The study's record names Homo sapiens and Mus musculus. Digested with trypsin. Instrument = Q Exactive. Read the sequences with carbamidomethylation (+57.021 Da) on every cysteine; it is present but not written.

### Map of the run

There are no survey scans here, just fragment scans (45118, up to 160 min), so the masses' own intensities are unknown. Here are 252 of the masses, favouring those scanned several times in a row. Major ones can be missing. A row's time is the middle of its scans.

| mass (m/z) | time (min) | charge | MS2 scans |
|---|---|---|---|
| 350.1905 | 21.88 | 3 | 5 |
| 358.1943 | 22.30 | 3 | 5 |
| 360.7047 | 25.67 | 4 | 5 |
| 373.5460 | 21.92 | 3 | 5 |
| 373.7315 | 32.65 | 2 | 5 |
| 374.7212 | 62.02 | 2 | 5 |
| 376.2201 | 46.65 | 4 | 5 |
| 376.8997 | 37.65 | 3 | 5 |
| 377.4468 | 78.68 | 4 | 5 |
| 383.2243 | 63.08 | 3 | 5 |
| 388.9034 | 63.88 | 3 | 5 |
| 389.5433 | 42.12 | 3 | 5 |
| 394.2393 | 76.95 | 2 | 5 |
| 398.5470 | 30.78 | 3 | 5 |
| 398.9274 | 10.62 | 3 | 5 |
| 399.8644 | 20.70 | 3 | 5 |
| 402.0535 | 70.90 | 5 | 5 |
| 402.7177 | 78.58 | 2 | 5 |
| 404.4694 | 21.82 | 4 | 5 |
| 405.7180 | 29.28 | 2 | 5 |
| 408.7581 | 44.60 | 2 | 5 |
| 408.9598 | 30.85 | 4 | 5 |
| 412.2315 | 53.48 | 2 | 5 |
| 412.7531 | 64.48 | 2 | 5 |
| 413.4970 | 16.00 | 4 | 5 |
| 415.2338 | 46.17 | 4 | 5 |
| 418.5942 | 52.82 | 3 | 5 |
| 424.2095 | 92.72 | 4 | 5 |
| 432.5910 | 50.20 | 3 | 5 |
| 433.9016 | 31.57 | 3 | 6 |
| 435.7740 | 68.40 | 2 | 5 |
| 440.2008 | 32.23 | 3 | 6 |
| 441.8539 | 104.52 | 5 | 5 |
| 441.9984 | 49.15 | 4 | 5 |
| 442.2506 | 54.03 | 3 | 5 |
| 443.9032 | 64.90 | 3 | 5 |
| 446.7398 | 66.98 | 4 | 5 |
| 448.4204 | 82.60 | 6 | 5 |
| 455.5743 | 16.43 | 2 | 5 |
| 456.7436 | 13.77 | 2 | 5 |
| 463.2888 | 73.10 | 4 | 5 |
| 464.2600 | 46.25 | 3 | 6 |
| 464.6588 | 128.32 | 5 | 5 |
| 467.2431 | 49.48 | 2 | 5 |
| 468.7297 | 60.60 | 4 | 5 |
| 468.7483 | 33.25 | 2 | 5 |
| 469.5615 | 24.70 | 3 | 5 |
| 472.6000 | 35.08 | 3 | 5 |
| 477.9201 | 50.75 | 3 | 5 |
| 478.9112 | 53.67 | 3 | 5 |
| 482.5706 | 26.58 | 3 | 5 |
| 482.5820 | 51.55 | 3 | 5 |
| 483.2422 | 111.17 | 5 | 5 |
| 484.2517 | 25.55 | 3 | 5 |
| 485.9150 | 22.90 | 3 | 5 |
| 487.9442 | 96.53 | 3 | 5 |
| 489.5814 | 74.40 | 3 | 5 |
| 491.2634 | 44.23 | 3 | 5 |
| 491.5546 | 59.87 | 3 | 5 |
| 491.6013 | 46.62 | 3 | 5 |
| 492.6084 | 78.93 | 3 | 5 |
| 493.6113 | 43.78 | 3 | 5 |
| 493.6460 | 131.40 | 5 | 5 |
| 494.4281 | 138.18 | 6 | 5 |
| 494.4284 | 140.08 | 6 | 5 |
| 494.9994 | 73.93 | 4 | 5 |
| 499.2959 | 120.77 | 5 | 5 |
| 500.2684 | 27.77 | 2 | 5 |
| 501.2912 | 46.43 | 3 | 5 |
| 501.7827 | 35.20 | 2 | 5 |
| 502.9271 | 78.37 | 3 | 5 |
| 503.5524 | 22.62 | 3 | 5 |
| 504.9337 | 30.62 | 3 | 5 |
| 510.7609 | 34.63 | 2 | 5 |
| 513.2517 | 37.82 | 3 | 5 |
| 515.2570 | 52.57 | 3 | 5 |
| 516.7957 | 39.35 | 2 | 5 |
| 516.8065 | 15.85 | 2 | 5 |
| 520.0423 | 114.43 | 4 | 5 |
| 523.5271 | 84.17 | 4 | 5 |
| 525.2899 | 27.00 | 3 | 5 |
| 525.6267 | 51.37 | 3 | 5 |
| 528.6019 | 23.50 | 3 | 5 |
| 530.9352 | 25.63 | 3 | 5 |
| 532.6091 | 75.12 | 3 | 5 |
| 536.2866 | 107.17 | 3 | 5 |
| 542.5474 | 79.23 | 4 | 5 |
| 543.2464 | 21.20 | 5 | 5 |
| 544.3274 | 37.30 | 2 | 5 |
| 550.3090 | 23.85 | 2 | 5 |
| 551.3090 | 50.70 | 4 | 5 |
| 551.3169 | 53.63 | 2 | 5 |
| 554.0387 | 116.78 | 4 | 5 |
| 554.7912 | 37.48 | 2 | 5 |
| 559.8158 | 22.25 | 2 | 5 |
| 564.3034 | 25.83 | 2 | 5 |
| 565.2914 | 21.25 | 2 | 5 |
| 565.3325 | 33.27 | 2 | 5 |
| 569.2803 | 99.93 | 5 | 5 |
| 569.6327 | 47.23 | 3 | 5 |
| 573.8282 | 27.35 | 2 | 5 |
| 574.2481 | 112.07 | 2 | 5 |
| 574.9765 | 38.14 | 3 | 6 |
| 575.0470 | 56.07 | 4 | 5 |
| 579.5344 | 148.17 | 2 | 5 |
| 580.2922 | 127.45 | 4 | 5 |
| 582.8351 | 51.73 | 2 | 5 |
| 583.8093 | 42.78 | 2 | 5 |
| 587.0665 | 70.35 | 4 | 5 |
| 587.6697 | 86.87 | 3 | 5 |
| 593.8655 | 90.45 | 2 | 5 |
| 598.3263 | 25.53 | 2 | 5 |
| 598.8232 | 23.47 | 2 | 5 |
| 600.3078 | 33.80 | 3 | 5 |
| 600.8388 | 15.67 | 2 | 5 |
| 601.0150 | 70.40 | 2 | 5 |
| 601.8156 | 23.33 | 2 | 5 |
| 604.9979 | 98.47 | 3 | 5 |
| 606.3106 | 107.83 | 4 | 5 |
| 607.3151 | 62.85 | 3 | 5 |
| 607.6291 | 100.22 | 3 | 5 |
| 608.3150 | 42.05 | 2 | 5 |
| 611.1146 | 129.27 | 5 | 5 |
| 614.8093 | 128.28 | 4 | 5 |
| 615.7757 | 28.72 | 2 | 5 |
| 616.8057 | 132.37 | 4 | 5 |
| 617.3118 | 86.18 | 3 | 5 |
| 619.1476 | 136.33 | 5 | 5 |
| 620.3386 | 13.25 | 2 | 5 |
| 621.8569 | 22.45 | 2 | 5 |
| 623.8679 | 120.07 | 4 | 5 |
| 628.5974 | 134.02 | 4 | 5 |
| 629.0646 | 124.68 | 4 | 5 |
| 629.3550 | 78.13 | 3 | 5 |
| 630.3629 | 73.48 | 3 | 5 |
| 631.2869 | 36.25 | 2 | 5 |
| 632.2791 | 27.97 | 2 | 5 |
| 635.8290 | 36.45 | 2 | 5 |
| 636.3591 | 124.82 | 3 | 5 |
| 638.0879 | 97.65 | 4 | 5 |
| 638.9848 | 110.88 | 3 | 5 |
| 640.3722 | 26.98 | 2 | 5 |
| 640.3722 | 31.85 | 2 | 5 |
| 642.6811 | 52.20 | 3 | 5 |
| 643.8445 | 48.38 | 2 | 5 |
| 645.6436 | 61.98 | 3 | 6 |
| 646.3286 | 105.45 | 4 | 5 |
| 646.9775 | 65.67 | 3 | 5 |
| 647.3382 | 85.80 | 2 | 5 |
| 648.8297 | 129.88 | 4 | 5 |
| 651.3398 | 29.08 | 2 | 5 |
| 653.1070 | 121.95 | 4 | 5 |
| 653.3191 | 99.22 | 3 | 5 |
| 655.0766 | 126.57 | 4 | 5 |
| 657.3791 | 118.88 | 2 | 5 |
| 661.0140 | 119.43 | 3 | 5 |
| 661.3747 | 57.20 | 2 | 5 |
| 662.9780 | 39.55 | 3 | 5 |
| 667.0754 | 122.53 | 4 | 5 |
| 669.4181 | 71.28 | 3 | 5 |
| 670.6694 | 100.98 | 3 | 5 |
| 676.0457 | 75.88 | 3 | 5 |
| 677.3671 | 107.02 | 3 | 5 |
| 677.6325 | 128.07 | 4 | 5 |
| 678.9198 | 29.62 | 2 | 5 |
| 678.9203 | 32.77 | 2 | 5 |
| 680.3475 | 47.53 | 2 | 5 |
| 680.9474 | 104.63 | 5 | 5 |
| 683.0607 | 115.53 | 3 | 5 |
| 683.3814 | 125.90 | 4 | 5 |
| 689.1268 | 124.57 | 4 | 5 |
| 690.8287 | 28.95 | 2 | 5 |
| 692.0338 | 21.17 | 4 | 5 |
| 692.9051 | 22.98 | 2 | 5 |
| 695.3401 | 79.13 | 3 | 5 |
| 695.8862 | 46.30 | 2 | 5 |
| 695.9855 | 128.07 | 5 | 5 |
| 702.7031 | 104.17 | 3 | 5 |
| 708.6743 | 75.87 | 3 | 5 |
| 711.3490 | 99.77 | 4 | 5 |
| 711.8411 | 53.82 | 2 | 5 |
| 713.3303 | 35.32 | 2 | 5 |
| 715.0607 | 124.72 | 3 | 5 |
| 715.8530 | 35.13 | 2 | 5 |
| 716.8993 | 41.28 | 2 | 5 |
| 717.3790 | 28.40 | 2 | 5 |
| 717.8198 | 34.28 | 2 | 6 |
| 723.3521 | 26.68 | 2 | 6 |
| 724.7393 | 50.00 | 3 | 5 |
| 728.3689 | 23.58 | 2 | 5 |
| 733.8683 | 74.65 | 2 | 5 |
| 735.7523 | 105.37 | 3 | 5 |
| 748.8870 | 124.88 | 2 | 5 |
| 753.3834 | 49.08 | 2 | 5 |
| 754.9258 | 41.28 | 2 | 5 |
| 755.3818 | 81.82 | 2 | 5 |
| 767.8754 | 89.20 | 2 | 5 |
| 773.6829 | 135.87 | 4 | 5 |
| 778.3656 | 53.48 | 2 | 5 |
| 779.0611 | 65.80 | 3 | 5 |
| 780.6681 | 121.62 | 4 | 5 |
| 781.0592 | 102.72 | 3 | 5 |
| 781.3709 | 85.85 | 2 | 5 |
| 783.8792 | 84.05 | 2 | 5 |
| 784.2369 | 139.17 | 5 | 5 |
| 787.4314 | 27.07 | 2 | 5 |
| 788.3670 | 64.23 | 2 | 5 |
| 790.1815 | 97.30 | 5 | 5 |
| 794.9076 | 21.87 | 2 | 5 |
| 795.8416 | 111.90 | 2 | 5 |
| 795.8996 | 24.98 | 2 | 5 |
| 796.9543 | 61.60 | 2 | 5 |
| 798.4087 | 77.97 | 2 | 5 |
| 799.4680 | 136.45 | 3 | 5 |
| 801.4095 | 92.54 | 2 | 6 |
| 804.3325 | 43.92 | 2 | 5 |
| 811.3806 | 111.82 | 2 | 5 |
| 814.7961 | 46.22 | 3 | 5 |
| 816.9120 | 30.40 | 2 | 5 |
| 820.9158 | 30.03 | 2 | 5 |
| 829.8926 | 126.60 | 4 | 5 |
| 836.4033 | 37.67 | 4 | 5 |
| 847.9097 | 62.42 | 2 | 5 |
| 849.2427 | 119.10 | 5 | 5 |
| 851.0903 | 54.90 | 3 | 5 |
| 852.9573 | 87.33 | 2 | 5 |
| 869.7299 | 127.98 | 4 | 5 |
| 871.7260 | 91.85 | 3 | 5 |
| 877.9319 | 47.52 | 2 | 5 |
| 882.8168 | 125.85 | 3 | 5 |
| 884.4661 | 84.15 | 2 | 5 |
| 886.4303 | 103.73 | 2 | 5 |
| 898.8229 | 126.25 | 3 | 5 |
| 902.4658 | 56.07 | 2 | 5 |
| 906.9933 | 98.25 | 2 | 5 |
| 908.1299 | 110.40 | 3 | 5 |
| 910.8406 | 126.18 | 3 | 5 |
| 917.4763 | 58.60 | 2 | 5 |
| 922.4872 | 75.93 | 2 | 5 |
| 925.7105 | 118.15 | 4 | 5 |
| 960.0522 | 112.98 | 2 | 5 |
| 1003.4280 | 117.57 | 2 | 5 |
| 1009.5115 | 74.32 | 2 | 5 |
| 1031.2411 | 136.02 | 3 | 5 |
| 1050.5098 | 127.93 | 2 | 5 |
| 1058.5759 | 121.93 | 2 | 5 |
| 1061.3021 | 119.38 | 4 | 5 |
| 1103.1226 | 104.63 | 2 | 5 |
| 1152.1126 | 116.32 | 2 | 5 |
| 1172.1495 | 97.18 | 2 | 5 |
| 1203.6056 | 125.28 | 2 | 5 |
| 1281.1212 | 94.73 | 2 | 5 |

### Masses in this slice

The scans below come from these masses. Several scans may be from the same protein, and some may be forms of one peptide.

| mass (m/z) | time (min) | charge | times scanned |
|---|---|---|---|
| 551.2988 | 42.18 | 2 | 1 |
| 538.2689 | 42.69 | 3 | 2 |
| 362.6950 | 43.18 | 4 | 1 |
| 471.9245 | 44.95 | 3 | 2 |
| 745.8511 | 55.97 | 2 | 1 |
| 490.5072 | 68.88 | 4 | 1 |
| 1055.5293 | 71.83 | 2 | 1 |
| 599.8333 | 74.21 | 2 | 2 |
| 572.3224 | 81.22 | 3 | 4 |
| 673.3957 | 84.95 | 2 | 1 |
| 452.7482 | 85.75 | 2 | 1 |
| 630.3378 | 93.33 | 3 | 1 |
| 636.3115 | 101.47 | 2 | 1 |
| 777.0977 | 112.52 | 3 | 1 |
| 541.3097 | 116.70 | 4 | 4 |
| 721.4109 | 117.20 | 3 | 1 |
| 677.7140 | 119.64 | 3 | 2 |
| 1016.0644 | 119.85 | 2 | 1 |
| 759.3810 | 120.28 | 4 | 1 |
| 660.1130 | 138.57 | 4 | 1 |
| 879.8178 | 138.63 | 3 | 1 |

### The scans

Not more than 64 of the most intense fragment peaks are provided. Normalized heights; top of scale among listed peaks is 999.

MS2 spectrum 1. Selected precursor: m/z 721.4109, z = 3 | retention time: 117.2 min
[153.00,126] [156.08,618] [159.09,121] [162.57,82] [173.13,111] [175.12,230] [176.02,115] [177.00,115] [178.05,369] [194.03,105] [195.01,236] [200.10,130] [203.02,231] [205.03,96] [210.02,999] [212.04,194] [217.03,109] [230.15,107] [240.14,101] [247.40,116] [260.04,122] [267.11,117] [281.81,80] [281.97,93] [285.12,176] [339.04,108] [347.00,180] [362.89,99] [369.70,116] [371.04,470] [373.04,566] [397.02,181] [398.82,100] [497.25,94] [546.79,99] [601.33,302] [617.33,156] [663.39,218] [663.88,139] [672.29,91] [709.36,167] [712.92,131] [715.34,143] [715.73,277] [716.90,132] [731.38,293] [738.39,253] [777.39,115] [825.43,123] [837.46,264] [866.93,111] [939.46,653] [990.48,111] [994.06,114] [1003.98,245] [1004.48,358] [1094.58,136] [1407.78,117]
Peptide call: RRAGLGSGLSLSGLVHPELSR 90%
Source protein: Very long-chain specific acyl-CoA dehydrogenase, mitochondrial (ACADVL, P49748)
Peak assignments: 175.12 (y1), 369.70 (y6(2+)), 601.33 (y5), 663.39 (b14(2+)), 712.92 (b15(2+)), 715.73 (prec-NH3(3+)), 738.39 (y6), 837.46 (y7), 1094.58 (y10)

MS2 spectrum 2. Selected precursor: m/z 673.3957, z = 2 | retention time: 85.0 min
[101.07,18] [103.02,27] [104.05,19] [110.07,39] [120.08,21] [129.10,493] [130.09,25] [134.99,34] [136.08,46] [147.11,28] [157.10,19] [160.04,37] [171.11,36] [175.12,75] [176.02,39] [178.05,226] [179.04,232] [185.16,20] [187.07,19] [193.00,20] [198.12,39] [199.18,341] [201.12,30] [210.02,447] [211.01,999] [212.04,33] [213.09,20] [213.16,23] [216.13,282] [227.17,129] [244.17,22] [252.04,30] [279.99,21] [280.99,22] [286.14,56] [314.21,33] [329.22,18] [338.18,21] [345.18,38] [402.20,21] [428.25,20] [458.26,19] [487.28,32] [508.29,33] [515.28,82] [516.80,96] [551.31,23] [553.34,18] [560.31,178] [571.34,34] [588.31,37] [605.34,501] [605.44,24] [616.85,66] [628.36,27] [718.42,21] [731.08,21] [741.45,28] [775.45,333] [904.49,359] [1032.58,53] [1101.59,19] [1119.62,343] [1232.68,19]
Peptide call: IISKEGIPGLYR 99%
Source protein: Mitochondrial adenyl nucleotide antiporter SLC25A24 (SLC25A24, Q6NUK1)
Peak assignments: 136.08 (imm(Y)), 171.11 (int(GI)), 175.12 (y1), 187.07 (int(EG)), 198.12 (int(SK-H2O)), 199.18 (a2), 201.12 (int(IS)), 216.13 (int(SK)), 227.17 (b2), 314.21 (b3), 329.22 (int(ISK)), 338.18 (y2), 345.18 (int(SKE)), 402.20 (int(SKEG)), 428.25 (int(KEGI)), 508.29 (y4), 516.80 (y9(2+)), 551.31 (y10-H2O(2+)), 553.34 (b5-H2O), 560.31 (y10(2+)), 571.34 (b5), 588.31 (y5-NH3), 605.34 (y5), 616.85 (y11(2+)), 628.36 (b6), 718.42 (y6), 741.45 (b7), 775.45 (y7), 904.49 (y8), 1032.58 (y9), 1101.59 (y10-H2O), 1119.62 (y10)

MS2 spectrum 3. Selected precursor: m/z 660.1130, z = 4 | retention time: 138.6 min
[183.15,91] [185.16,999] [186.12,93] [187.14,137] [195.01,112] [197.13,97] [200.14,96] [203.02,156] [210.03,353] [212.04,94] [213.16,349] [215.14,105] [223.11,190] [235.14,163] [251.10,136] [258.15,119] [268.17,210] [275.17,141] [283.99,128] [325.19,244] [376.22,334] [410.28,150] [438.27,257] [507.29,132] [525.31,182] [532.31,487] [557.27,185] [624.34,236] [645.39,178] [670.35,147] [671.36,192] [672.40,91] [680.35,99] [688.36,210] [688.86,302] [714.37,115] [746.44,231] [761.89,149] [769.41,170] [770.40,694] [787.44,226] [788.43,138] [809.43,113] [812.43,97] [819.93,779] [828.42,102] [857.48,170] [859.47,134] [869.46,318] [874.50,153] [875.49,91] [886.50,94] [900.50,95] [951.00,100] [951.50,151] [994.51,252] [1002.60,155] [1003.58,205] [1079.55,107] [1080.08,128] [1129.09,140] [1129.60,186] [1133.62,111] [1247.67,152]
Peptide call: VLPAVGISYVVYENMKQTLGVTQK 99%
Source protein: Mitochondrial adenyl nucleotide antiporter SLC25A24 (SLC25A24, Q6NUK1)
Peak assignments: 185.16 (a2), 187.14 (int(TL-CO)), 197.13 (int(TL-H2O)), 213.16 (b2), 215.14 (int(TL)), 223.11 (int(SY-CO)), 251.10 (int(SY)), 258.15 (y2-NH3), 268.17 (int(PAV)), 275.17 (y2), 325.19 (int(PAVG)), 376.22 (y3), 438.27 (int(PAVGI)), 525.31 (int(PAVGIS)), 532.31 (y5), 624.34 (y11(2+)), 645.39 (y6), 680.35 (y12-NH3(2+)), 688.86 (y12(2+)), 746.44 (y7), 761.89 (y13-NH3(2+)), 770.40 (y13(2+)), 819.93 (y14(2+)), 857.48 (y8-NH3), 869.46 (y15(2+)), 874.50 (y8), 951.00 (y16(2+)), 951.50 (y16(2+) iso1), 994.51 (y17(2+)), 1002.60 (y9), 1079.55 (y19(2+)), 1129.09 (y20(2+)), 1133.62 (y10), 1247.67 (y11)

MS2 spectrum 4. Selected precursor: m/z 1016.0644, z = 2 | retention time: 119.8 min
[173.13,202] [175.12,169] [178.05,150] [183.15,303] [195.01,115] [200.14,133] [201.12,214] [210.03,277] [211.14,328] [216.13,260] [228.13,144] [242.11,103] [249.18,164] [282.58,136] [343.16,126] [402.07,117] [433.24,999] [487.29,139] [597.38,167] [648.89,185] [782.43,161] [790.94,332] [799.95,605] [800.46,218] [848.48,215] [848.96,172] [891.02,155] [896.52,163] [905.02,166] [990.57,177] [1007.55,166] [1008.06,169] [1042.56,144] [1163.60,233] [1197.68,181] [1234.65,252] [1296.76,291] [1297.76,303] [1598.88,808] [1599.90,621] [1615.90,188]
Peptide call: SISKALVERGGVVTSNPLGF 90%
Source protein: Very long-chain specific acyl-CoA dehydrogenase, mitochondrial (ACADVL, P49748)
Peak assignments: 173.13 (a2), 183.15 (int(PL-CO)), 200.14 (int(KA)), 201.12 (b2), 211.14 (int(PL)), 216.13 (int(SK)), 433.24 (y4), 487.29 (b5), 648.89 (b13(2+)), 790.94 (b16-H2O(2+)), 799.95 (b16(2+)), 848.48 (b17(2+)), 896.52 (b18-NH3(2+)), 905.02 (b18(2+)), 1007.55 (prec-NH3(2+)), 1197.68 (b12), 1296.76 (b13), 1297.76 (b13 iso1), 1598.88 (b16), 1615.90 (y16)

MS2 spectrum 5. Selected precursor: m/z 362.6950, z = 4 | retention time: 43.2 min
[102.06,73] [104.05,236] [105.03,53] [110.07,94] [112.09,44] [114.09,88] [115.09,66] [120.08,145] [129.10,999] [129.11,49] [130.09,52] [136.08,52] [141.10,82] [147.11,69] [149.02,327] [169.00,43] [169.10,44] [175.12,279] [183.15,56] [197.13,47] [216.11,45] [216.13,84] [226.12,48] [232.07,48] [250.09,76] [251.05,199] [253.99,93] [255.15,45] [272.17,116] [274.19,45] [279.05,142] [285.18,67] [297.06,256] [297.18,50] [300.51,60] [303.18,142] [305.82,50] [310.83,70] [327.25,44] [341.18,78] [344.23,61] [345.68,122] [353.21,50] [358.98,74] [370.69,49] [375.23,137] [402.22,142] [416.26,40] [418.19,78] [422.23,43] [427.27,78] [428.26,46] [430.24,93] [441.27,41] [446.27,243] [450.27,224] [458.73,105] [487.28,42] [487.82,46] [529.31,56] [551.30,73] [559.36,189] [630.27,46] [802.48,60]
Peptide call: MSKSDPDKLATVR 99%
Source protein: Tryptophan--tRNA ligase, mitochondrial (WARS2, Q9UGM6)
Peak assignments: 104.05 (imm(M)), 112.09 (imm(R-NH3)), 129.11 (imm(R)), 175.12 (y1), 274.19 (y2), 300.51 (y8(3+)), 341.18 (int(PDK)), 344.23 (y6(2+)), 375.23 (y3), 418.19 (int(SKSD)), 428.26 (y4-H2O), 441.27 (y8-H2O(2+)), 446.27 (y4), 450.27 (y8(2+)), 551.30 (y10(2+)), 559.36 (y5), 802.48 (y7)

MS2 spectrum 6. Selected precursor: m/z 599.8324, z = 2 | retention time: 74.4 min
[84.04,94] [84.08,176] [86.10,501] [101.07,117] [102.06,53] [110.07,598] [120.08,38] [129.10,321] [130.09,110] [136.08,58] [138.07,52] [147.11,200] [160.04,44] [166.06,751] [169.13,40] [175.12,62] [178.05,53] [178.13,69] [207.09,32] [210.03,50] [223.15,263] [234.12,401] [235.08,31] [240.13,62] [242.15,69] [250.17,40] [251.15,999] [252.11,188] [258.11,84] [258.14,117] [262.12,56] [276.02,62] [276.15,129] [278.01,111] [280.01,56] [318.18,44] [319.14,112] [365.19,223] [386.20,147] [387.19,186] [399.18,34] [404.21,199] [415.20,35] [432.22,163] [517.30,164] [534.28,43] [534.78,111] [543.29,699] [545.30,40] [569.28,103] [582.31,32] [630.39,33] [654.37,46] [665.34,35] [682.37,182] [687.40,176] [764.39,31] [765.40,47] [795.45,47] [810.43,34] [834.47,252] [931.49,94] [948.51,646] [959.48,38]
Peptide call: IHNFGLIQEK 99%
Source protein: Very long-chain specific acyl-CoA dehydrogenase, mitochondrial (ACADVL, P49748)
Peak assignments: 84.04 (imm(E-H2O)), 84.08 (imm(K-NH3)), 86.10 (imm(L/I)), 101.07 (imm(Q)), 102.06 (imm(E)), 110.07 (imm(H)), 120.08 (imm(F)), 129.10 (y1-H2O), 130.09 (y1-NH3), 147.11 (y1), 223.15 (a2), 234.12 (int(NF-CO)), 242.15 (int(IQ)), 251.15 (b2), 252.11 (int(HN)), 258.11 (int(QE)), 258.14 (y2-H2O), 262.12 (int(NF)), 276.15 (y2), 318.18 (int(FGL)), 319.14 (int(NFG)), 365.19 (b3), 386.20 (y3-H2O), 387.19 (y3-NH3), 399.18 (int(HNF)), 404.21 (y3), 432.22 (int(NFGL)), 517.30 (y4), 534.28 (y9-H2O(2+)), 534.78 (y9-NH3(2+)), 543.29 (y9(2+)), 569.28 (b5), 630.39 (y5), 654.37 (a6), 665.34 (b6-NH3), 682.37 (b6), 687.40 (y6), 795.45 (b7), 834.47 (y7), 931.49 (y8-NH3), 948.51 (y8)

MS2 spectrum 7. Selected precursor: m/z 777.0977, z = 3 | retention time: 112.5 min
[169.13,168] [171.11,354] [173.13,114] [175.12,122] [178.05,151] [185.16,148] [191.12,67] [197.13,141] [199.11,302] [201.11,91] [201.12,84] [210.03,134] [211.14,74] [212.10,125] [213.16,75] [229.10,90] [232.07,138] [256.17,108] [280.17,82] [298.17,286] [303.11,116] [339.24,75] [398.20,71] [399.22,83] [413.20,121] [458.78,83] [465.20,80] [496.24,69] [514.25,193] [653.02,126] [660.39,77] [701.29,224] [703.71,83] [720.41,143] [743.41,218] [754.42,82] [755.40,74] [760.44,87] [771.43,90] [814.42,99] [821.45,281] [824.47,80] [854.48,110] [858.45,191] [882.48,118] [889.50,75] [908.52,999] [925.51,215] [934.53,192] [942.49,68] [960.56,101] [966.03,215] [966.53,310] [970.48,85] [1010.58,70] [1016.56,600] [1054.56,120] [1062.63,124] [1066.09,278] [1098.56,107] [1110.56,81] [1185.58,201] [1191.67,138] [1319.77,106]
Peptide call: TPVTDPATGAVKEKITAFVVER 99%
Source protein: Very long-chain specific acyl-CoA dehydrogenase, mitochondrial (ACADVL, P49748)
Peak assignments: 169.13 (int(PV-CO)), 171.11 (a2), 173.13 (int(VT-CO)), 175.12 (y1), 197.13 (int(PV)), 199.11 (b2), 201.12 (int(VT)), 280.17 (b3-H2O), 298.17 (b3), 398.20 (int(PATGA)), 399.22 (b4), 413.20 (int(PVTD)), 496.24 (b5-H2O), 514.25 (b5), 660.39 (y11(2+)), 720.41 (y6), 743.41 (y21(3+)), 771.43 (prec-NH3(3+)), 821.45 (y7), 824.47 (y15(2+)), 908.52 (y17(2+)), 934.53 (y8), 966.03 (y18(2+)), 966.53 (y18(2+) iso1), 1016.56 (y19(2+)), 1062.63 (y9), 1066.09 (y20(2+)), 1191.67 (y10), 1319.77 (y11)

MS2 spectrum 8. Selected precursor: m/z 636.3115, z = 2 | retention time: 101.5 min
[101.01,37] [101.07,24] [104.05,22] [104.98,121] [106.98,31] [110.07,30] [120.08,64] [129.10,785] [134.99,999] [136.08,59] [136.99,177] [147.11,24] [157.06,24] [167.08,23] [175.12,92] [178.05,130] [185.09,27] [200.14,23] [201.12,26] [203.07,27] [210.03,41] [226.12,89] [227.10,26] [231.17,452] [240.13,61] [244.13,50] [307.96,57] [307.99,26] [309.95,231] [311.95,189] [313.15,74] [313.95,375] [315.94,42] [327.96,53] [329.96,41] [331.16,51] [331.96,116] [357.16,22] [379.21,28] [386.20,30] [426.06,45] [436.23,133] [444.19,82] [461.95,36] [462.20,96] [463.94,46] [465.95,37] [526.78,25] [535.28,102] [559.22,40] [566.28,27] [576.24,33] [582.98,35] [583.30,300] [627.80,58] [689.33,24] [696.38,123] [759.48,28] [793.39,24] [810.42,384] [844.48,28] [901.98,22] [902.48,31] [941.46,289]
Peptide call: SDKMNIFGGFR 99%
Source protein: Mitochondrial adenyl nucleotide antiporter SLC25A24 (SLC25A24, Q6NUK1)
Peak assignments: 104.05 (imm(M)), 120.08 (imm(F)), 175.12 (y1), 203.07 (b2), 313.15 (b3-H2O), 331.16 (b3), 379.21 (y3), 436.23 (y4), 444.19 (b4-H2O), 462.20 (b4), 526.78 (y9-NH3(2+)), 535.28 (y9(2+)), 559.22 (b5-NH3), 566.28 (y5-NH3), 576.24 (b5), 583.30 (y5), 627.80 (prec-NH3(2+)), 689.33 (b6), 696.38 (y6), 810.42 (y7), 941.46 (y8)

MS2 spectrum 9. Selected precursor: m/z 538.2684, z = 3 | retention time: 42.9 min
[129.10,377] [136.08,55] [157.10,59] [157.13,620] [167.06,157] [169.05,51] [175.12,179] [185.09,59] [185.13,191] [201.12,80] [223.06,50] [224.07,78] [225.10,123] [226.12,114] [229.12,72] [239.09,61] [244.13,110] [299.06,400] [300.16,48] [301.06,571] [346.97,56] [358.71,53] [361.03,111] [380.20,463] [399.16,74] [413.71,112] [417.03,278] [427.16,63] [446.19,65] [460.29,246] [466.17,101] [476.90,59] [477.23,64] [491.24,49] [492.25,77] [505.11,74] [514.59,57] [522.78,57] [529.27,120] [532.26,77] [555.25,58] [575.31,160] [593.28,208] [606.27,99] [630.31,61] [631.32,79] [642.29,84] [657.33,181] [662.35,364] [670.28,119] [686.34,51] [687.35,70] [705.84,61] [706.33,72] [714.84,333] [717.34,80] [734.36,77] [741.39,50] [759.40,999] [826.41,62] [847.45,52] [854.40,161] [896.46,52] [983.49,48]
Peptide call: ALDKSDSHPSDALTR 99%
Source protein: Very long-chain specific acyl-CoA dehydrogenase, mitochondrial (ACADVL, P49748)
Peak assignments: 157.10 (int(PS-CO)), 157.13 (a2), 175.12 (y1), 185.09 (int(PS)), 185.13 (b2), 201.12 (int(LD-CO)), 225.10 (int(SH)), 229.12 (int(LD)), 244.13 (int(DK)), 300.16 (b3), 380.20 (y7(2+)), 427.16 (int(SDSH)), 446.19 (int(DKSD)), 460.29 (y4), 476.90 (y13(3+)), 477.23 (y13(3+) iso1), 492.25 (y9(2+)), 514.59 (y14(3+)), 532.26 (prec-H2O(3+)), 575.31 (y5), 593.28 (y11(2+)), 630.31 (b6), 657.33 (y12(2+)), 662.35 (y6), 705.84 (y13-H2O(2+)), 706.33 (y13-NH3(2+)), 714.84 (y13(2+)), 717.34 (b7), 741.39 (y7-H2O), 759.40 (y7), 854.40 (b8), 896.46 (y8), 983.49 (y9)

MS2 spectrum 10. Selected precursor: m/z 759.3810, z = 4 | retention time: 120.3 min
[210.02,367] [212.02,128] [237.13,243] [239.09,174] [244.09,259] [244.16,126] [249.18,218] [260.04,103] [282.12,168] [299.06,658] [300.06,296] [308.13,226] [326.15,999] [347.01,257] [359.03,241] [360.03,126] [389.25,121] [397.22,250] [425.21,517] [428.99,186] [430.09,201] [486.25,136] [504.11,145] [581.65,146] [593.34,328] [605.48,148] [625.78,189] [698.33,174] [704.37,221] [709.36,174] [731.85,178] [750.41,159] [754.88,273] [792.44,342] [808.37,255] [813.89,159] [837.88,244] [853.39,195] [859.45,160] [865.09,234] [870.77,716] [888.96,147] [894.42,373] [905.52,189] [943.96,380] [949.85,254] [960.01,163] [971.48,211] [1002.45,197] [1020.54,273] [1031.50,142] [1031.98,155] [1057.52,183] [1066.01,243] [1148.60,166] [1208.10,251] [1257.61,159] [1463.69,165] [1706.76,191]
Peptide call: STHVPVGEDQVQHMELVQDLAQGFNKK 90%
Source protein: Tryptophan--tRNA ligase, mitochondrial (WARS2, Q9UGM6)
Peak assignments: 308.13 (b3-H2O), 326.15 (b3), 389.25 (y3), 397.22 (a4), 425.21 (b4), 593.34 (y5), 704.37 (y6-NH3), 754.88 (prec-H2O(4+)), 792.44 (y7), 837.88 (b15(2+)), 870.77 (y23(3+)), 894.42 (b16(2+)), 905.52 (y8), 943.96 (b17(2+)), 1020.54 (y9), 1148.60 (y10)

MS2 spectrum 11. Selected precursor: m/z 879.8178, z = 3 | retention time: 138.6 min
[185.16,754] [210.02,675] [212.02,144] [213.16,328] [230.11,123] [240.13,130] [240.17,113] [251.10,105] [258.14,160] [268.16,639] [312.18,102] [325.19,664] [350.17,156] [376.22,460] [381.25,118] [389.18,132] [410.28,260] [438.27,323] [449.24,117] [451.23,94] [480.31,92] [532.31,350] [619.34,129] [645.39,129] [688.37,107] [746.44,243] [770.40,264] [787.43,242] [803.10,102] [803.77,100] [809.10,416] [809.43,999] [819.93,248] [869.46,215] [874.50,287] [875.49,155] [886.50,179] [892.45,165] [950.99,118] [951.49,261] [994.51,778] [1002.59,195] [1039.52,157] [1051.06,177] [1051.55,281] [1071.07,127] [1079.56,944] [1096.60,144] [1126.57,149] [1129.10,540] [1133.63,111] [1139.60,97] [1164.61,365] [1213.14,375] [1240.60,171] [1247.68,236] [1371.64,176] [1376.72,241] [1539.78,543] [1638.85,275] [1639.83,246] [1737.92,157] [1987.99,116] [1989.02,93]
Same neutral mass as scan 3, at another charge and at about the same time. Recurring here: that scan's y11, y13(2+), y14(2+), y15(2+), y16(2+), y17(2+), y19(2+) and y20(2+).
Peptide call: VLPAVGISYVVYENMKQTLGVTQK 99%
Source protein: Mitochondrial adenyl nucleotide antiporter SLC25A24 (SLC25A24, Q6NUK1)
Peak assignments: 185.16 (a2), 213.16 (b2), 230.11 (int(QT)), 251.10 (int(SY)), 258.14 (y2-NH3), 268.16 (int(PAV)), 325.19 (int(PAVG)), 350.17 (int(SYV)), 376.22 (y3), 381.25 (b4), 438.27 (int(PAVGI)), 449.24 (int(SYVV)), 480.31 (b5), 532.31 (y5), 645.39 (y6), 746.44 (y7), 770.40 (y13(2+)), 809.10 (y22(3+)), 809.43 (y22(3+) iso1), 819.93 (y14(2+)), 869.46 (y15(2+)), 874.50 (y8), 950.99 (y16(2+)), 951.49 (y16(2+) iso1), 994.51 (y17(2+)), 1002.59 (y9), 1051.06 (y18(2+)), 1051.55 (y18(2+) iso1), 1079.56 (y19(2+)), 1129.10 (y20(2+)), 1133.63 (y10), 1164.61 (y21(2+)), 1213.14 (y22(2+)), 1247.68 (y11), 1376.72 (y12), 1539.78 (y13), 1638.85 (y14), 1737.92 (y15)

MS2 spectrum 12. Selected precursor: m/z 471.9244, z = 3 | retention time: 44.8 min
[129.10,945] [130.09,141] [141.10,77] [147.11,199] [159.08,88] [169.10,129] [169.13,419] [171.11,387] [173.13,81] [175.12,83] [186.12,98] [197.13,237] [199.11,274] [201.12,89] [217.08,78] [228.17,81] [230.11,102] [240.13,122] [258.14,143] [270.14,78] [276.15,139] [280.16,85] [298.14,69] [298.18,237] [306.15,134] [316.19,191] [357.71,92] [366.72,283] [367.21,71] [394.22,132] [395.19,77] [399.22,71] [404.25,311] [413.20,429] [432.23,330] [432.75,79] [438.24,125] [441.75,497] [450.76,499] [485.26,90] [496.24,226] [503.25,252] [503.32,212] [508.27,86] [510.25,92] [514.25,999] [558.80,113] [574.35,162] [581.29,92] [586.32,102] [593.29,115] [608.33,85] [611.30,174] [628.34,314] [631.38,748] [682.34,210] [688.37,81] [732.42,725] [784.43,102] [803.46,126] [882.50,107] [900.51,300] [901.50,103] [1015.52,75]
Compared with scan 7, the neutral mass is about 915.52 Da lighter. Shared peaks include that scan's b2, b3, b4 and b5. Moved by the same mass, divided by the ion's charge: that scan's y9 to 147.11 (y1 here), y10 to 276.15 (y2 here), y11 to 404.25 (y3 here), y15(2+) to 366.72 (y7(2+) here), y17(2+) to 450.76 (y9(2+) here).
Peptide call: TPVTDPATGAVKEK 98%
Source protein: Very long-chain specific acyl-CoA dehydrogenase, mitochondrial (ACADVL, P49748)
Peak assignments: 129.10 (y1-H2O), 130.09 (y1-NH3), 141.10 (int(PA-CO)), 147.11 (y1), 159.08 (int(TG)), 169.10 (int(PA)), 169.13 (int(PV-CO)), 171.11 (a2), 173.13 (int(VT-CO)), 197.13 (int(PV)), 199.11 (b2), 201.12 (int(VT)), 217.08 (int(TD)), 228.17 (int(VK)), 230.11 (int(ATG)), 258.14 (y2-H2O), 270.14 (int(PAT)), 276.15 (y2), 280.16 (b3-H2O), 298.18 (b3), 316.19 (y6(2+)), 357.71 (y7-H2O(2+)), 366.72 (y7(2+)), 399.22 (b4), 404.25 (y3), 413.20 (int(PVTD)), 438.24 (y13(3+)), 441.75 (y9-H2O(2+)), 450.76 (y9(2+)), 496.24 (b5-H2O), 503.32 (y4), 508.27 (y10(2+)), 510.25 (int(PVTDP)), 514.25 (b5), 558.80 (y11(2+)), 574.35 (y5), 581.29 (int(PVTDPA)), 593.29 (b6-H2O), 608.33 (y12(2+)), 611.30 (b6), 631.38 (y6), 682.34 (b7), 732.42 (y7), 803.46 (y8), 882.50 (y9-H2O), 900.51 (y9)

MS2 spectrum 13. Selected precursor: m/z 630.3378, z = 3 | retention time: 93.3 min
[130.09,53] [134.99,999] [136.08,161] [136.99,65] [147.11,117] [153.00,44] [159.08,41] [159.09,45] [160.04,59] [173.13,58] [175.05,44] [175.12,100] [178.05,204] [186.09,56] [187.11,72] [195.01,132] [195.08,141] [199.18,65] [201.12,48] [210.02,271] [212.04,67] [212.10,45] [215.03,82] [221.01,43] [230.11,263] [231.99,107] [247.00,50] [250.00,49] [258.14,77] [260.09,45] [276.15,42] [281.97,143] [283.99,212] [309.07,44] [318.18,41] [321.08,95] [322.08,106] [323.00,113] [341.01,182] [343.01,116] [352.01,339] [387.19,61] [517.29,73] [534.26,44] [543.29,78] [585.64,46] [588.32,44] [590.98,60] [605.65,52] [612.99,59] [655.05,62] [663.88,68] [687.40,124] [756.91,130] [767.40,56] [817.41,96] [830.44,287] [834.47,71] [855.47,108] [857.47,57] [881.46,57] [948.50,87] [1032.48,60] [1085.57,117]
Against scan 6, this peptide measures about 690.34 Da heavier. Shared peaks include that scan's y1, y2, y4, y6, y7, y8 and y9(2+).
Peptide call: TQFGEKIHNFGLIQEK 99%
Source protein: Very long-chain specific acyl-CoA dehydrogenase, mitochondrial (ACADVL, P49748)
Peak assignments: 130.09 (y1-NH3), 147.11 (y1), 212.10 (b2-H2O), 230.11 (b2), 258.14 (y2-H2O), 276.15 (y2), 318.18 (int(FGL)), 387.19 (y3-NH3), 517.29 (y4), 543.29 (y9(2+)), 663.88 (y11(2+)), 687.40 (y6), 756.91 (y13(2+)), 830.44 (y14(2+)), 834.47 (y7), 948.50 (y8), 1085.57 (y9)

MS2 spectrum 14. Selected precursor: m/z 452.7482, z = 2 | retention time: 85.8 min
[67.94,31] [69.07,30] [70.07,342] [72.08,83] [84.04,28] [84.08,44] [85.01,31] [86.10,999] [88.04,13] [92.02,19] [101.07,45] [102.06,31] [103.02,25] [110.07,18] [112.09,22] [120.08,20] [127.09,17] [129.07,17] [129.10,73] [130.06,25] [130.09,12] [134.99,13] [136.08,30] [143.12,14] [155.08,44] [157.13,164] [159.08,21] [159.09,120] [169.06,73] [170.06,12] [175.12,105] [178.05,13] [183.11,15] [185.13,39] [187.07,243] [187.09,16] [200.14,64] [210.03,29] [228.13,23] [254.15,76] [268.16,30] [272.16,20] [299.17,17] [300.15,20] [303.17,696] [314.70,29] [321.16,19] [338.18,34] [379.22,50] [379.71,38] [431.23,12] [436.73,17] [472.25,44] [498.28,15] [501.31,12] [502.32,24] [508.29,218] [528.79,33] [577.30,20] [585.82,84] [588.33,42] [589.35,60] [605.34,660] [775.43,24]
Compared with scan 2, this peptide measures about 441.30 Da lighter. Shared peaks include that scan's y1, y2, y4 and y5. Shifted by that mass: scan 2's b6 to 187.07 (b2 here), b7 to 300.15 (b3 here).
Peptide call: EGIPGLYR 85%
Source protein: Mitochondrial adenyl nucleotide antiporter SLC25A24 (SLC25A24, Q6NUK1)
Peak assignments: 70.07 (imm(P)), 84.04 (imm(E-H2O)), 86.10 (imm(L/I)), 102.06 (a1), 112.09 (imm(R-NH3)), 127.09 (int(PG-CO)), 136.08 (imm(Y)), 155.08 (int(PG)), 159.08 (a2), 169.06 (b2-H2O), 175.12 (y1), 187.07 (b2), 268.16 (int(GIP)), 272.16 (a3), 300.15 (b3), 303.17 (y5(2+)), 321.16 (y2-NH3), 338.18 (y2), 431.23 (int(PGLY)), 508.29 (y4), 605.34 (y5)

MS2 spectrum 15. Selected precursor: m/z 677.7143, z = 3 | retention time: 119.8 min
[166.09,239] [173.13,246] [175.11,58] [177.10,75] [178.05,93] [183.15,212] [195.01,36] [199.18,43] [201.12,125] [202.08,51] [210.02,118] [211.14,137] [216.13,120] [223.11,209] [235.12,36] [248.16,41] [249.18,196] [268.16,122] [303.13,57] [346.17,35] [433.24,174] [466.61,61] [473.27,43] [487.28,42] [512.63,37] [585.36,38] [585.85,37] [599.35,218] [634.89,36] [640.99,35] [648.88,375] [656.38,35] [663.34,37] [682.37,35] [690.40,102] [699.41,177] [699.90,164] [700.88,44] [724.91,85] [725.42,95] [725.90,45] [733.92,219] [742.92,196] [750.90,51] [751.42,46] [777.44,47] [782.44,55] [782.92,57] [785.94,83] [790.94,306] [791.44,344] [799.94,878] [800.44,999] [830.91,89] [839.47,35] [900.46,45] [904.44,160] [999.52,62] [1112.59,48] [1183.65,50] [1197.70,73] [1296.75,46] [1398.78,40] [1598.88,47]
Same neutral mass as scan 4, at another charge and at about the same time. Recurring here: scan 4's b2, b5, b12, b13, b13(2+), b16, b16(2+) and y4.
Peptide call: SISKALVERGGVVTSNPLGF 90%
Source protein: Very long-chain specific acyl-CoA dehydrogenase, mitochondrial (ACADVL, P49748)
Peak assignments: 166.09 (y1), 173.13 (a2), 183.15 (int(PL-CO)), 201.12 (b2), 202.08 (int(SN)), 211.14 (int(PL)), 216.13 (int(SK)), 223.11 (y2), 268.16 (int(PLG)), 303.13 (int(TSN)), 433.24 (y4), 487.28 (b5), 599.35 (b12(2+)), 648.88 (b13(2+)), 690.40 (b14-H2O(2+)), 699.41 (b14(2+)), 733.92 (b15-H2O(2+)), 742.92 (b15(2+)), 790.94 (b16-H2O(2+)), 791.44 (b16-NH3(2+)), 799.94 (b16(2+)), 800.44 (b16(2+) iso1), 839.47 (b17-H2O(2+)), 1197.70 (b12), 1296.75 (b13), 1598.88 (b16)

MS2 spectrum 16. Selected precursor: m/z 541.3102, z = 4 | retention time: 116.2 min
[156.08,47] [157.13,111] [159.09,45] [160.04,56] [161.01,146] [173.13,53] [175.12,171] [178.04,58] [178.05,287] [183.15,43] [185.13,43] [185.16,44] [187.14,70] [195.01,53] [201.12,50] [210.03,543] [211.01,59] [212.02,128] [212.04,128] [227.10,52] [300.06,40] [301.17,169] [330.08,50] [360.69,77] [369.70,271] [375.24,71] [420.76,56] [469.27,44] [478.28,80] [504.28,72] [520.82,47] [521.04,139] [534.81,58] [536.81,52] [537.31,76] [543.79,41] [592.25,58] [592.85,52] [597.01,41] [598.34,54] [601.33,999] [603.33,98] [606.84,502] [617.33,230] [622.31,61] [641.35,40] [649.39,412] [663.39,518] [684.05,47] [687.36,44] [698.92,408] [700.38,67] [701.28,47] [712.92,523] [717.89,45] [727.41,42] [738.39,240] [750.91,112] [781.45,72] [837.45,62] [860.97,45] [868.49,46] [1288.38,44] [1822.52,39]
The same neutral mass as scan 1, at another charge. Shared peaks include that scan's b14(2+), b15(2+), y1, y5, y6, y6(2+) and y7.
Peptide call: RRAGLGSGLSLSGLVHPELSR 90%
Source protein: Very long-chain specific acyl-CoA dehydrogenase, mitochondrial (ACADVL, P49748)
Peak assignments: 173.13 (int(LS-CO)), 175.12 (y1), 201.12 (int(LS)), 227.10 (int(PE)), 301.17 (y5(2+)), 360.69 (y6-H2O(2+)), 369.70 (y6(2+)), 375.24 (y3), 469.27 (b10-H2O(2+)), 478.28 (b10(2+)), 504.28 (y4), 534.81 (b11(2+)), 536.81 (prec-H2O(4+)), 598.34 (b13-NH3(2+)), 601.33 (y5), 606.84 (b13(2+)), 663.39 (b14(2+)), 712.92 (b15(2+)), 738.39 (y6), 781.45 (b16(2+)), 837.45 (y7)

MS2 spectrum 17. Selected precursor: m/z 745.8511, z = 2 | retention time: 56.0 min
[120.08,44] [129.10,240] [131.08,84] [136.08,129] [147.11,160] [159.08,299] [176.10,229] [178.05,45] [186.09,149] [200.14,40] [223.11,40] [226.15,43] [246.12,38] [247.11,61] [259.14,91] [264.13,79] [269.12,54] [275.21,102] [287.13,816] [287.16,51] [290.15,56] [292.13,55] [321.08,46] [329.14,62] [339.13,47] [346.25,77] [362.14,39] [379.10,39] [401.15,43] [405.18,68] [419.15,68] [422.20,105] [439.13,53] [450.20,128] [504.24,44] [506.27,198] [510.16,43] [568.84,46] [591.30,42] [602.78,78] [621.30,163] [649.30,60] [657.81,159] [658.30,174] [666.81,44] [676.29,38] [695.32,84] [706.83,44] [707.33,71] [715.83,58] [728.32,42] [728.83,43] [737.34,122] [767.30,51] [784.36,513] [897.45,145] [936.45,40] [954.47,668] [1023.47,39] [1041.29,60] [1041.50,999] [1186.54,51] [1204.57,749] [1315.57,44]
Peptide call: TGQYSGIYDCAKK 99%
Source protein: Mitochondrial adenyl nucleotide antiporter SLC25A24 (SLC25A24, Q6NUK1)
Peak assignments: 129.10 (y1-H2O), 131.08 (a2), 136.08 (imm(Y)), 147.11 (y1), 159.08 (b2), 186.09 (int(GQ)), 200.14 (int(AK)), 259.14 (a3), 264.13 (int(QY-CO)), 269.12 (b3-H2O), 275.21 (y2), 287.13 (b3), 292.13 (int(QY)), 346.25 (y3), 422.20 (a4), 439.13 (int(YDC)), 450.20 (b4), 506.27 (y4), 510.16 (int(YDCA)), 602.78 (y10(2+)), 621.30 (y5), 657.81 (y11-H2O(2+)), 658.30 (y11-NH3(2+)), 666.81 (y11(2+)), 695.32 (y12(2+)), 707.33 (b7), 737.34 (prec-NH3(2+)), 784.36 (y6), 897.45 (y7), 954.47 (y8), 1041.50 (y9), 1186.54 (y10-H2O), 1204.57 (y10)

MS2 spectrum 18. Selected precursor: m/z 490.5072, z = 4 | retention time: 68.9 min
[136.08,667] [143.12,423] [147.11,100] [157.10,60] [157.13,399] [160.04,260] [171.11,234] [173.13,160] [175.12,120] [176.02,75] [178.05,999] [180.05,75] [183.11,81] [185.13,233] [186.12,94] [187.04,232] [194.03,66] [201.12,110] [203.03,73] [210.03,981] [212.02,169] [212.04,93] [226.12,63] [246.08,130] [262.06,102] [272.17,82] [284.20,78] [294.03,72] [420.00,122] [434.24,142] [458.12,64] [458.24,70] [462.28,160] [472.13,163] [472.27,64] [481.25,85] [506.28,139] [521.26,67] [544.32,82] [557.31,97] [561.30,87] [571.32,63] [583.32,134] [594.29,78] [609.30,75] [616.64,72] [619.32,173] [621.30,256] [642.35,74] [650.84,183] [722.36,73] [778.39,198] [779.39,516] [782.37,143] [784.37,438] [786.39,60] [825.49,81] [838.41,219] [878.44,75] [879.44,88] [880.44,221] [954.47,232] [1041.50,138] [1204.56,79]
Against scan 17, the neutral mass is about 468.31 Da heavier. The peaks in common include scan 17's y1, y4, y5, y6, y8, y9 and y10.
Peptide call: LAVGKTGQYSGIYDCAKK 99%
Source protein: Mitochondrial adenyl nucleotide antiporter SLC25A24 (SLC25A24, Q6NUK1)
Peak assignments: 136.08 (imm(Y)), 147.11 (y1), 157.13 (a2), 185.13 (b2), 284.20 (b3), 506.28 (y4), 521.26 (y9(2+)), 621.30 (y5), 784.37 (y6), 838.41 (y15(2+)), 879.44 (y7-H2O), 954.47 (y8), 1041.50 (y9), 1204.56 (y10)

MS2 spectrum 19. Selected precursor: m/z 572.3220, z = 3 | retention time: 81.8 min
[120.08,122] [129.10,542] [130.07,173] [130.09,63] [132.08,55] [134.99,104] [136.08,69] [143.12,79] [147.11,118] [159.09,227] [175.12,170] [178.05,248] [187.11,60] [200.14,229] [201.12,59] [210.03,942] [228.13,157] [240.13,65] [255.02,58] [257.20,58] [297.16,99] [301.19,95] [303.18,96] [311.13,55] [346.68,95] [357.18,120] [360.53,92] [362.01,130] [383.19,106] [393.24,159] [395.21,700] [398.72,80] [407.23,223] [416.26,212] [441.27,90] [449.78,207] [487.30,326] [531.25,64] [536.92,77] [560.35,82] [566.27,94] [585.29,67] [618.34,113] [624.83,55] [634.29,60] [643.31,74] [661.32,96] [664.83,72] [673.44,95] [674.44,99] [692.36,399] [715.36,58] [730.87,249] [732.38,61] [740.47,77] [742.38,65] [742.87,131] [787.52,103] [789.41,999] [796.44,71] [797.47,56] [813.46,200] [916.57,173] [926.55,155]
Peptide call: KKIQEWIPPSTPYK 90%
Source protein: NADH dehydrogenase [ubiquinone] 1 alpha subcomplex subunit 12 (NDUFA12, Q9UI09)
Peak assignments: 129.10 (b2(2+)), 130.09 (y1-NH3), 136.08 (imm(Y)), 147.11 (y1), 159.09 (imm(W)), 257.20 (b2), 346.68 (y6(2+)), 383.19 (int(PPST)), 395.21 (y7(2+)), 398.72 (b6-NH3(2+)), 407.23 (y3), 643.31 (int(PPSTPY)), 664.83 (y11-NH3(2+)), 692.36 (y6), 789.41 (y7), 796.44 (b6-NH3), 813.46 (b6), 926.55 (b7)

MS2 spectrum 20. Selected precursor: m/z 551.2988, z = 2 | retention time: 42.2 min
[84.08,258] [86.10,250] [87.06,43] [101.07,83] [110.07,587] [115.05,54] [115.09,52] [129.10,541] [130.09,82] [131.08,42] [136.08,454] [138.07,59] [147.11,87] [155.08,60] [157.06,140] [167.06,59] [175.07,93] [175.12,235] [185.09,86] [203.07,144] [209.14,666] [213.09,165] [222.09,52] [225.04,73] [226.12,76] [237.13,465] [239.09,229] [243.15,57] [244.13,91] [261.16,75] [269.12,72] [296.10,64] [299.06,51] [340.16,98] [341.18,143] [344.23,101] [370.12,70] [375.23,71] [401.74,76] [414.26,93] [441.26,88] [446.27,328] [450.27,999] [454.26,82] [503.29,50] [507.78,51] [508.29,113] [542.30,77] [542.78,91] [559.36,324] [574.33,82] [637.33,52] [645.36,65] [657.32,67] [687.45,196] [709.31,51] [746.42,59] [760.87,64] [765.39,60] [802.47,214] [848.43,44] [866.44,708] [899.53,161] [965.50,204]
Relative to scan 5, the neutral mass is about 346.17 Da lighter. Shared peaks include scan 5's y1, y3, y4, y5, y6(2+), y7 and y8(2+).
Peptide call: SDPDKLATVR 99%
Source protein: Tryptophan--tRNA ligase, mitochondrial (WARS2, Q9UGM6)
Peak assignments: 84.08 (imm(K-NH3)), 86.10 (imm(L/I)), 175.07 (a2), 175.12 (y1), 203.07 (b2), 341.18 (int(PDK)), 344.23 (y6(2+)), 375.23 (y3), 401.74 (y7(2+)), 441.26 (y8-H2O(2+)), 446.27 (y4), 450.27 (y8(2+)), 454.26 (int(PDKL)), 507.78 (y9(2+)), 542.30 (prec-H2O(2+)), 542.78 (prec-NH3(2+)), 559.36 (y5), 687.45 (y6), 802.47 (y7), 899.53 (y8)
Probable second peptide in the scan: HVTQEFVSR [z=2] - 237.13 (b2), 508.29 (y4), 637.33 (y5), 765.39 (y6), 866.44 (y7), 965.50 (y8)

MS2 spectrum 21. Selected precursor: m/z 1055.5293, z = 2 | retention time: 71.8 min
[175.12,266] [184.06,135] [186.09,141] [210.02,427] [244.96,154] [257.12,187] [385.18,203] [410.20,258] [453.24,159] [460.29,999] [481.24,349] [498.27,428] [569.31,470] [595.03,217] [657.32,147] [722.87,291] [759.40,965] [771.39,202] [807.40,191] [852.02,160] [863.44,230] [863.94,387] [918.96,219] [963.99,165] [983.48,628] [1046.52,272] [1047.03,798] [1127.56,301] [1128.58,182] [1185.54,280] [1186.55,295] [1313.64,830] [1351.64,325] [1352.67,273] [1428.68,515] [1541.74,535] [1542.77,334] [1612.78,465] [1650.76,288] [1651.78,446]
Against scan 9, the neutral mass is about 497.26 Da heavier. The peaks in common include scan 9's y1, y4, y7, y9 and y12(2+). Moved by the same mass: that scan's b6 to 1127.56 (b12 here), b8 to 1351.64 (b14 here).
Peptide call: GGAAQLALDKSDSHPSDALTR 99%
Source protein: Very long-chain specific acyl-CoA dehydrogenase, mitochondrial (ACADVL, P49748)
Peak assignments: 175.12 (y1), 186.09 (b3), 257.12 (b4), 385.18 (b5), 460.29 (y4), 481.24 (b6-NH3), 498.27 (b6), 569.31 (b7), 657.32 (y12(2+)), 759.40 (y7), 771.39 (y14(2+)), 863.44 (y16(2+)), 863.94 (y16(2+) iso1), 918.96 (y17-NH3(2+)), 983.48 (y9), 1046.52 (prec-H2O(2+)), 1047.03 (prec-NH3(2+)), 1127.56 (b12), 1185.54 (y11), 1186.55 (y11 iso1), 1313.64 (y12), 1351.64 (b14), 1428.68 (y13), 1541.74 (y14), 1612.78 (y15), 1650.76 (b17), 1651.78 (b17 iso1)

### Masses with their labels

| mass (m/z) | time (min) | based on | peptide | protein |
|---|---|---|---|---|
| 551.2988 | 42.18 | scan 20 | SDPDKLATVR | WARS2 |
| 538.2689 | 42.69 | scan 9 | ALDKSDSHPSDALTR | ACADVL |
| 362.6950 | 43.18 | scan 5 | MSKSDPDKLATVR | WARS2 |
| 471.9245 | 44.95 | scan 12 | TPVTDPATGAVKEK | ACADVL |
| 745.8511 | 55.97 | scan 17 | TGQYSGIYDCAKK | SLC25A24 |
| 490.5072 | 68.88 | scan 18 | LAVGKTGQYSGIYDCAKK | SLC25A24 |
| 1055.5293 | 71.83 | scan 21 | GGAAQLALDKSDSHPSDALTR | ACADVL |
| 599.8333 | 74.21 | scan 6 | IHNFGLIQEK | ACADVL |
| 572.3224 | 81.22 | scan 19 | KKIQEWIPPSTPYK | NDUFA12 |
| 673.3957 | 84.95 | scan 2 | IISKEGIPGLYR | SLC25A24 |
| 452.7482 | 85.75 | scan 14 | EGIPGLYR | SLC25A24 |
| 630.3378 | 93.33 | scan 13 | TQFGEKIHNFGLIQEK | ACADVL |
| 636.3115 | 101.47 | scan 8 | SDKMNIFGGFR | SLC25A24 |
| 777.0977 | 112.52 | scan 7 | TPVTDPATGAVKEKITAFVVER | ACADVL |
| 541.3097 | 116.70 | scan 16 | RRAGLGSGLSLSGLVHPELSR | ACADVL |
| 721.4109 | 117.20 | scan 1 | RRAGLGSGLSLSGLVHPELSR | ACADVL |
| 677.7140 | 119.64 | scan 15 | SISKALVERGGVVTSNPLGF | ACADVL |
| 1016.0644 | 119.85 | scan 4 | SISKALVERGGVVTSNPLGF | ACADVL |
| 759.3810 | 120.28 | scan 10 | STHVPVGEDQVQHMELVQDLAQGFNKK | WARS2 |
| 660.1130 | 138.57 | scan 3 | VLPAVGISYVVYENMKQTLGVTQK | SLC25A24 |
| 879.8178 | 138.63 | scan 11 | VLPAVGISYVVYENMKQTLGVTQK | SLC25A24 |

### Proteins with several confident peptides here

- Scans 1, 4, 6, 7, 9, 12, 13, 15, 16 and 21: 8 peptides of Very long-chain specific acyl-CoA dehydrogenase, mitochondrial (ACADVL, P49748). These scans cover residues 42-62, 265-286, 367-382, 511-531 and 636-655 of its 655 residues.
- Scans 2, 3, 8, 11, 14, 17 and 18: 6 peptides of Mitochondrial adenyl nucleotide antiporter SLC25A24 (SLC25A24, Q6NUK1). These scans cover residues 229-239, 316-333, 434-445 and 454-477 of its 477 residues.
- Scans 5, 10 and 20: 3 peptides of Tryptophan--tRNA ligase, mitochondrial (WARS2, Q9UGM6). These scans cover residues 173-199 and 227-239 of its 360 residues.